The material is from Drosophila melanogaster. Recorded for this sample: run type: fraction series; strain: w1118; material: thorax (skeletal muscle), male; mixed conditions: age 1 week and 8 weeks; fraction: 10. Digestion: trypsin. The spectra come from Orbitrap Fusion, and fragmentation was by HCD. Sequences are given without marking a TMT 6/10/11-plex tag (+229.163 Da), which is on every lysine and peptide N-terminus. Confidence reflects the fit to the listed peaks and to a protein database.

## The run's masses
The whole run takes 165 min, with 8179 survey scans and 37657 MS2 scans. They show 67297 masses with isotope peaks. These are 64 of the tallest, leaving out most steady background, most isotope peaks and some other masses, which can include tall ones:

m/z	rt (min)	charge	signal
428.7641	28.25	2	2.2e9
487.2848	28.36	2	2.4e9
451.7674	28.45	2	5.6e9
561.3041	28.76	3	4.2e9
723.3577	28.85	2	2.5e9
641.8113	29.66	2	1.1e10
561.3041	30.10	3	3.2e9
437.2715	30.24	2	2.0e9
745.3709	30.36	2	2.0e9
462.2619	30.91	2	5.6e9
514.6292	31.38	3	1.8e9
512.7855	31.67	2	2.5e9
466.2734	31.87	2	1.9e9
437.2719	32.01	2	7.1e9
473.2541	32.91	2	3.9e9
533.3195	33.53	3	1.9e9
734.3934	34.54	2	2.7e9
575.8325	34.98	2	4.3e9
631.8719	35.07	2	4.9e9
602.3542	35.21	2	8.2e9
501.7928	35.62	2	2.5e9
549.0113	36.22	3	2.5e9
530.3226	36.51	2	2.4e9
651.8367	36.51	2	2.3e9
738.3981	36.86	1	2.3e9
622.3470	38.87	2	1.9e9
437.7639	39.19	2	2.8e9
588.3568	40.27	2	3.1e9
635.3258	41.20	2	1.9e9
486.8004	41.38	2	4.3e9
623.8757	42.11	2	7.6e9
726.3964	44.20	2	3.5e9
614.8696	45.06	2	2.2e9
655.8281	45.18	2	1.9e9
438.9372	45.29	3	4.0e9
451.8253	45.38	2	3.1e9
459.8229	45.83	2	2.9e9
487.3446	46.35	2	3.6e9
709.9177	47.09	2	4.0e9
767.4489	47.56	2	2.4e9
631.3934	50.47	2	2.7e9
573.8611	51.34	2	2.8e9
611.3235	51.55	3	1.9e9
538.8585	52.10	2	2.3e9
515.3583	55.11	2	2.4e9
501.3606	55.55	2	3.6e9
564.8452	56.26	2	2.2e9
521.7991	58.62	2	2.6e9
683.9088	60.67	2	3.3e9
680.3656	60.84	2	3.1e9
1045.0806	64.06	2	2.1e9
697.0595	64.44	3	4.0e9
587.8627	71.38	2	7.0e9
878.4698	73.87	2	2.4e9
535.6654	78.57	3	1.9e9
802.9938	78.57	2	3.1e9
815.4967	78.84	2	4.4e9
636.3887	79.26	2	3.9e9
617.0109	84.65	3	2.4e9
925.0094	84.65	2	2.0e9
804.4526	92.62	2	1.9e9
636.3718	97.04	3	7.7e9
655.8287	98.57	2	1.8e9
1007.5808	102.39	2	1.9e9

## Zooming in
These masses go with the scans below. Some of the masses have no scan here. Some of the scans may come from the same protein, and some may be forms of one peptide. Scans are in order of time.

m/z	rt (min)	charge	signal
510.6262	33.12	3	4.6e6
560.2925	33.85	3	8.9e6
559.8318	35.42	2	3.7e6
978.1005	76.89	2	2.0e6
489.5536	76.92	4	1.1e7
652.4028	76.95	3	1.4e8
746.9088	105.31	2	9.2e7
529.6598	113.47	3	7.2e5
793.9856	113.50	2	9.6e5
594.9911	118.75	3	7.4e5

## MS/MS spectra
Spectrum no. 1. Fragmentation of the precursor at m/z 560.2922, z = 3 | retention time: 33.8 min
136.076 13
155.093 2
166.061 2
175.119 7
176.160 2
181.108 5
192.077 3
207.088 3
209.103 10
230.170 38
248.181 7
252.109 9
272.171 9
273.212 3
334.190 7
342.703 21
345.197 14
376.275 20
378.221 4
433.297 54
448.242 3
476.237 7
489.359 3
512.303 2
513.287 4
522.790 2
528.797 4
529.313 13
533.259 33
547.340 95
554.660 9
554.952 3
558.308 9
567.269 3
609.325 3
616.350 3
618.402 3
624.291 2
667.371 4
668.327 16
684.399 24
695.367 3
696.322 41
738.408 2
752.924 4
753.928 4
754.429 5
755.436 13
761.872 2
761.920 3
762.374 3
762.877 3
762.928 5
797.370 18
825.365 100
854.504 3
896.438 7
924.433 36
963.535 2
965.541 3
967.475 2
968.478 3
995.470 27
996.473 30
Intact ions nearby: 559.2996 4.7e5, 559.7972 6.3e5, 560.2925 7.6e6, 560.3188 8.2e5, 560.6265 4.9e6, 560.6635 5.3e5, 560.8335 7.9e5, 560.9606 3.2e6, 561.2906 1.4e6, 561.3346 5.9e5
Putative IDs:
1. DMGYEVAHNGK (high, 99%)
Annotated peaks: 376.275 (y1), 433.297 (y2), 547.340 (y3), 684.399 (y4), 342.703 (y4++), 755.436 (y5), 378.221 (y5++), 854.504 (y6), 345.197 (b1), 476.237 (b2), 533.259 (b3), 696.322 (b4), 825.365 (b5), 924.433 (b6), 995.470 (b7), 667.371 (y4-NH3), 334.190 (y4-NH3++), 738.408 (y5-NH3), 965.541 (y7-H2O), 448.242 (a2), 668.327 (a4), 797.370 (a5), 896.438 (a6), 967.475 (a7), 181.108 (internal AH-CO), 209.103 (internal AH), 252.109 (internal HN), 136.076 (immonium Y), 230.170 (cleaved tag), 996.473 (b7 iso1)

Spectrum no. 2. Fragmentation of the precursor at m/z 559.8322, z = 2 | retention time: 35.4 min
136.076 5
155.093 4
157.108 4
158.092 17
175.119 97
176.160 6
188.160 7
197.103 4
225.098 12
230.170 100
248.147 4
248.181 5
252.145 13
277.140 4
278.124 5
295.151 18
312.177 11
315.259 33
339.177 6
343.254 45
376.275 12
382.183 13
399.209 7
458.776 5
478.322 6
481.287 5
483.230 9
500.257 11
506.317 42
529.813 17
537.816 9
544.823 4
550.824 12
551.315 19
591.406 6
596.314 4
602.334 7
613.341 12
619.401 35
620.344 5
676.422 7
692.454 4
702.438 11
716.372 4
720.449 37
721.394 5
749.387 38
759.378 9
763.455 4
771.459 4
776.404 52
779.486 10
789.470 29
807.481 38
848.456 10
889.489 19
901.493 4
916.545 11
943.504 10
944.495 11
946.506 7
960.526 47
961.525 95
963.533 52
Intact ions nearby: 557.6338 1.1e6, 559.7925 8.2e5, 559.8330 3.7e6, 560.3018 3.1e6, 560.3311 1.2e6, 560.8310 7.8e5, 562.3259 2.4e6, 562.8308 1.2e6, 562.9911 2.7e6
Putative IDs:
1. IYLTSHR (fairly high, 95%)
Annotated peaks: 175.119 (y1), 312.177 (y2), 399.209 (y3), 500.257 (y4), 613.341 (y5), 776.404 (y6), 343.254 (b1), 506.317 (b2), 619.401 (b3), 720.449 (b4), 807.481 (b5), 157.108 (y1-H2O), 158.092 (y1-NH3), 295.151 (y2-NH3), 382.183 (y3-NH3), 483.230 (y4-NH3), 596.314 (y5-NH3), 759.378 (y6-NH3), 702.438 (b4-H2O), 789.470 (b5-H2O), 315.259 (a1), 478.322 (a2), 591.406 (a3), 692.454 (a4), 779.486 (a5), 550.824 (precursor-H2O++), 551.315 (precursor-NH3++), 197.103 (internal SH-CO), 225.098 (internal SH), 136.076 (immonium Y), 230.170 (cleaved tag)

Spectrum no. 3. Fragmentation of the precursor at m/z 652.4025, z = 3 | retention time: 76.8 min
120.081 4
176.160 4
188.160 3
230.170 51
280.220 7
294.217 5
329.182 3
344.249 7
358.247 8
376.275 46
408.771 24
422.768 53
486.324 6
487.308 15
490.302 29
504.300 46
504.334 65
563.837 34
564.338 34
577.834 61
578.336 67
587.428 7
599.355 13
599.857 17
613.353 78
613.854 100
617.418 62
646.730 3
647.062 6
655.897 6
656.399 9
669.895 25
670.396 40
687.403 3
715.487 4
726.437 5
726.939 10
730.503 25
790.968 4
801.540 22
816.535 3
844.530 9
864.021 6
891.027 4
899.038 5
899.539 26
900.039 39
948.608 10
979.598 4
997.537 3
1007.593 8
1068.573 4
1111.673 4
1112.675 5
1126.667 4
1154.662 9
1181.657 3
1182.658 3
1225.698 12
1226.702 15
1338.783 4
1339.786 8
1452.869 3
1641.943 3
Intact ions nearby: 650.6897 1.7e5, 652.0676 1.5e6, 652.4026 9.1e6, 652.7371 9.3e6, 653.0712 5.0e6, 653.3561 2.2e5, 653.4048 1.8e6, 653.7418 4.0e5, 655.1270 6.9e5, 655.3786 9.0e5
Putative IDs:
1. KQEYFAIIQK (high, 99%)
Annotated peaks: 376.275 (y1), 504.334 (y2), 617.418 (y3), 730.503 (y4), 801.540 (y5), 948.608 (y6), 1111.673 (y7), 587.428 (b1), 294.217 (b1++), 715.487 (b2), 358.247 (b2++), 844.530 (b3), 422.768 (b3++), 1007.593 (b4), 504.300 (b4++), 1154.662 (b5), 577.834 (b5++), 1225.698 (b6), 613.353 (b6++), 1338.783 (b7), 669.895 (b7++), 726.437 (b8++), 486.324 (y2-H2O), 487.308 (y2-NH3), 816.535 (a3), 979.598 (a4), 1126.667 (a5), 646.730 (precursor-NH3+++), 120.081 (immonium F), 230.170 (cleaved tag), 578.336 (b5++ iso1), 613.854 (b6++ iso1), 647.062 (precursor-NH3+++ iso1), 670.396 (b7++ iso1), 1112.675 (y7 iso1), 1226.702 (b6 iso1)

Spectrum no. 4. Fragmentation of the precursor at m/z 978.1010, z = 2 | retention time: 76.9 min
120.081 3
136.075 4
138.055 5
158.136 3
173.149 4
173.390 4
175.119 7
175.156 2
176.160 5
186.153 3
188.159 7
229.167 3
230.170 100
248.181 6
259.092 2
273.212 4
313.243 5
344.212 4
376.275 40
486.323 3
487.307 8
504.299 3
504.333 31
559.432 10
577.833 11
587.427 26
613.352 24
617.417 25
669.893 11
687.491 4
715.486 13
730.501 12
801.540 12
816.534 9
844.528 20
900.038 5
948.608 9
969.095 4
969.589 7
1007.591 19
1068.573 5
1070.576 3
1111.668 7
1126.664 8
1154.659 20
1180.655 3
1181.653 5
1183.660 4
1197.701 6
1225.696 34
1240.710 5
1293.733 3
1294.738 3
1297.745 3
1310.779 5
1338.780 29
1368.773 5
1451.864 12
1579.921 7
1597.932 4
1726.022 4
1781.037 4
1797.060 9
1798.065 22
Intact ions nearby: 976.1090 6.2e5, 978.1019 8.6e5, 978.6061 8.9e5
Same neutral mass as scan 3, at another charge and at about the same time. Shared peaks include that scan's b7++, y1, y2, y3, y4, y5, y6 and y7.
Putative IDs:
1. KQEYFAIIQK (high, 99%)
Annotated peaks: 376.275 (y1), 504.333 (y2), 617.417 (y3), 730.501 (y4), 801.540 (y5), 948.608 (y6), 1111.668 (y7), 1240.710 (y8), 1368.773 (y9), 587.427 (b1), 715.486 (b2), 844.528 (b3), 1007.591 (b4), 1154.659 (b5), 577.833 (b5++), 1225.696 (b6), 613.352 (b6++), 1338.780 (b7), 669.893 (b7++), 1451.864 (b8), 1579.921 (b9), 486.323 (y2-H2O), 487.307 (y2-NH3), 559.432 (a1), 687.491 (a2), 816.534 (a3), 1126.664 (a5), 1197.701 (a6), 1310.779 (a7), 969.095 (precursor-H2O++), 969.589 (precursor-NH3++), 120.081 (immonium F), 136.075 (immonium Y), 230.170 (cleaved tag)

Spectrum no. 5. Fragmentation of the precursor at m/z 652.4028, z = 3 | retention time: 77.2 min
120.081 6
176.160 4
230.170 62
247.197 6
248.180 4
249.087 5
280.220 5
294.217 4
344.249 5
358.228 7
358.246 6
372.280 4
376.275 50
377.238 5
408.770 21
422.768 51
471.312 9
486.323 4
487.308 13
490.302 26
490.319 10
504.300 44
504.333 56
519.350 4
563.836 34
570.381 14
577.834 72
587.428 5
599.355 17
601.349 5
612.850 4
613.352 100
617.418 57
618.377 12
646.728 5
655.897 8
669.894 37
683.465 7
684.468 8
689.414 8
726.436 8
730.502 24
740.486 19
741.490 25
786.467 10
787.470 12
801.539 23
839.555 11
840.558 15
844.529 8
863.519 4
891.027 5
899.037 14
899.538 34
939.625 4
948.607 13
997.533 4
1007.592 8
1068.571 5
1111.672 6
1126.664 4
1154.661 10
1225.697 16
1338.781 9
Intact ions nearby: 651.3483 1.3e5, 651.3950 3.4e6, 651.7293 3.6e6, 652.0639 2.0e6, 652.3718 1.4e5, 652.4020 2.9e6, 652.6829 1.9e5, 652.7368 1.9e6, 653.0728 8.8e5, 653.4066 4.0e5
The same neutral mass as scan 4, in a different charge state and at about the same time. Recurring here: that scan's b7++, y1, y2, y3, y4, y5, y6 and y7.
Putative IDs:
1. KQEYFAIIQK (high, 99%)
Annotated peaks: 376.275 (y1), 504.333 (y2), 617.418 (y3), 730.502 (y4), 801.539 (y5), 948.607 (y6), 1111.672 (y7), 587.428 (b1), 294.217 (b1++), 358.246 (b2++), 844.529 (b3), 422.768 (b3++), 1007.592 (b4), 504.300 (b4++), 1154.661 (b5), 577.834 (b5++), 1225.697 (b6), 613.352 (b6++), 1338.781 (b7), 669.894 (b7++), 726.436 (b8++), 486.323 (y2-H2O), 487.308 (y2-NH3), 1126.664 (a5), 646.728 (precursor-NH3+++), 120.081 (immonium F), 230.170 (cleaved tag)
Probably co-isolated: QIVLGVVNNPAQNK/3 at m/z 651.40, with 471.312 (b2), 490.319 (y2), 570.381 (b3), 618.377 (y3), 683.465 (b4), 689.414 (y4), 740.486 (b5), 786.467 (y5), 839.555 (b6)

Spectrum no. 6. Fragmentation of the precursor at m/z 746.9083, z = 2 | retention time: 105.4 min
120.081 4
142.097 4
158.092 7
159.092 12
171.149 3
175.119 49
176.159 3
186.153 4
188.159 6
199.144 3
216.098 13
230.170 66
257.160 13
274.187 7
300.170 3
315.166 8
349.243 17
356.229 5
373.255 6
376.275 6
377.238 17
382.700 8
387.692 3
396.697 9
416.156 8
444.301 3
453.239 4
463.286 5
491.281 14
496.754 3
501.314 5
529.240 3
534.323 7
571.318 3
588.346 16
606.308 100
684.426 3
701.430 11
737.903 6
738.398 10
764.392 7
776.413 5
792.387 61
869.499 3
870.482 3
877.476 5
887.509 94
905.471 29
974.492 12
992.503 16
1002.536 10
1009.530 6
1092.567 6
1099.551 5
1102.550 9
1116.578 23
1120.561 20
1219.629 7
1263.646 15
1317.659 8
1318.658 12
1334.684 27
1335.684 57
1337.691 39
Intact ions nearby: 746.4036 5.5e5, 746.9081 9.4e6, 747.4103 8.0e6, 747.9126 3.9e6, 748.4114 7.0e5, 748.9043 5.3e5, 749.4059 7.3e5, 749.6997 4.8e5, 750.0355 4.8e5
Putative IDs:
1. FNDWISQVVR (high, 99%)
Annotated peaks: 175.119 (y1), 274.187 (y2), 373.255 (y3), 501.314 (y4), 588.346 (y5), 701.430 (y6), 887.509 (y7), 1002.536 (y8), 1116.578 (y9), 377.238 (b1), 491.281 (b2), 606.308 (b3), 792.387 (b4), 905.471 (b5), 992.503 (b6), 1120.561 (b7), 1219.629 (b8), 158.092 (y1-NH3), 257.160 (y2-NH3), 356.229 (y3-NH3), 571.318 (y5-NH3), 869.499 (y7-H2O), 870.482 (y7-NH3), 1099.551 (y9-NH3), 974.492 (b6-H2O), 1102.550 (b7-H2O), 349.243 (a1), 463.286 (a2), 764.392 (a4), 877.476 (a5), 1092.567 (a7), 737.903 (precursor-H2O++), 738.398 (precursor-NH3++), 171.149 (internal VV-CO), 199.144 (internal VV), 216.098 (internal SQ), 300.170 (internal WI), 315.166 (internal SQV), 416.156 (internal NDW), 529.240 (internal NDWI), 120.081 (immonium F), 159.092 (immonium W), 230.170 (cleaved tag)

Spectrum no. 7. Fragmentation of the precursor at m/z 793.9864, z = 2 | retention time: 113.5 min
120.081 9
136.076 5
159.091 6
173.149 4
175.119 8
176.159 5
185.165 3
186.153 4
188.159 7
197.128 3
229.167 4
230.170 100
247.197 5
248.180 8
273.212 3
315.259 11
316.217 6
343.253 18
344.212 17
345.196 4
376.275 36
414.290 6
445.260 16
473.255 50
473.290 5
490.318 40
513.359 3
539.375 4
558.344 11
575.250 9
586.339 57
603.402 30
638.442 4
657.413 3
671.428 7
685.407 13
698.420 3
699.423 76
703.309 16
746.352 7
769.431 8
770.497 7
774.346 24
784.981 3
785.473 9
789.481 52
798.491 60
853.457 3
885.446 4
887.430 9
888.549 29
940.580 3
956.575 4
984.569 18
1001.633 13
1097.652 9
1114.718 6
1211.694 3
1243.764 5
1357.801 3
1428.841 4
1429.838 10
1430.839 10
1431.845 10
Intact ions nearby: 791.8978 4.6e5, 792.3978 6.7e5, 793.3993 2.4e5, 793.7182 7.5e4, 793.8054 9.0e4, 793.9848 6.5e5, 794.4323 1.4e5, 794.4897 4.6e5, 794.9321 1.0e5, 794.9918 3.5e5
Putative IDs:
1. DQILERLNK (fairly high, 90%)
Annotated peaks: 376.275 (y1), 490.318 (y2), 603.402 (y3), 888.549 (y5), 1001.633 (y6), 1114.718 (y7), 345.196 (b1), 473.255 (b2), 586.339 (b3), 699.423 (b4), 984.569 (b6), 1097.652 (b7), 1211.694 (b8), 473.290 (y2-NH3), 445.260 (a2), 558.344 (a3), 671.428 (a4), 956.575 (a6), 784.981 (precursor-H2O++), 785.473 (precursor-NH3++), 230.170 (cleaved tag)

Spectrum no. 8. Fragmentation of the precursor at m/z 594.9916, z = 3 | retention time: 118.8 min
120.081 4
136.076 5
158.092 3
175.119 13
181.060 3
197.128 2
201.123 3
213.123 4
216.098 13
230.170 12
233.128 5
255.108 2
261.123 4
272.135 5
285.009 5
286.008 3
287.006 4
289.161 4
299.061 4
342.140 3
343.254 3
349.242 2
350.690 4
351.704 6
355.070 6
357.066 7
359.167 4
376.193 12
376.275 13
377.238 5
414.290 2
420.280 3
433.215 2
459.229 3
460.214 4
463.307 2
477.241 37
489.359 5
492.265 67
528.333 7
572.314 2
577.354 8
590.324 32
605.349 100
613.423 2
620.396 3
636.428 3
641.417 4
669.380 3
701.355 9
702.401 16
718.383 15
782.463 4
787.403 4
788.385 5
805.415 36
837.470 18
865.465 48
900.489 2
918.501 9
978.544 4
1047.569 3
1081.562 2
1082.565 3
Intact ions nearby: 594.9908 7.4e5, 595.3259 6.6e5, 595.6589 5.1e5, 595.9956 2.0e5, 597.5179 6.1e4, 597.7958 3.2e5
Putative IDs:
1. FDLPYLSQLTSNR (high, 99%)
Annotated peaks: 175.119 (y1), 289.161 (y2), 376.193 (y3), 477.241 (y4), 590.324 (y5), 718.383 (y6), 805.415 (y7), 918.501 (y8), 1081.562 (y9), 377.238 (b1), 492.265 (b2), 605.349 (b3), 702.401 (b4), 865.465 (b5), 978.544 (b6), 158.092 (y1-NH3), 272.135 (y2-NH3), 359.167 (y3-NH3), 459.229 (y4-H2O), 460.214 (y4-NH3), 572.314 (y5-H2O), 701.355 (y6-NH3), 350.690 (y6-H2O++), 787.403 (y7-H2O), 788.385 (y7-NH3), 900.489 (y8-H2O), 1047.569 (b7-H2O), 349.242 (a1), 577.354 (a3), 837.470 (a5), 201.123 (internal LS), 216.098 (internal SQ), 233.128 (internal PY-CO), 261.123 (internal PY), 120.081 (immonium F), 136.076 (immonium Y), 230.170 (cleaved tag)

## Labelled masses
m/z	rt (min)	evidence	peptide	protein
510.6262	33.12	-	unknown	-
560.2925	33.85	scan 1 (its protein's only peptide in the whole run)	DMGYEVAHNGK	PpD3 (rests on one peptide)
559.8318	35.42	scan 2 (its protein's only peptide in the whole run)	IYLTSHR	Wbp2 (rests on one peptide)
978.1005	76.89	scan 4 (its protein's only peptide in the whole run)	KQEYFAIIQK	GH18178p (Q8MR56) (rests on one peptide)
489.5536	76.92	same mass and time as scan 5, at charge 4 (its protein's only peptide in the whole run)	KQEYFAIIQK	GH18178p (Q8MR56) (rests on one peptide)
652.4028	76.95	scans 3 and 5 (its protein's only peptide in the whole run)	KQEYFAIIQK	GH18178p (Q8MR56) (rests on one peptide)
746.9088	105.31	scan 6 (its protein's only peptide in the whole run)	FNDWISQVVR	LManII (rests on one peptide)
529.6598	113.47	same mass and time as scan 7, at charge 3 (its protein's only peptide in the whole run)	DQILERLNK	Tbcc (rests on one peptide)
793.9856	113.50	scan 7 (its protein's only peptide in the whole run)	DQILERLNK	Tbcc (rests on one peptide)
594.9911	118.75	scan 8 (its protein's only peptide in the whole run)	FDLPYLSQLTSNR	Mucin-5AC (A1ZBD8) (rests on one peptide)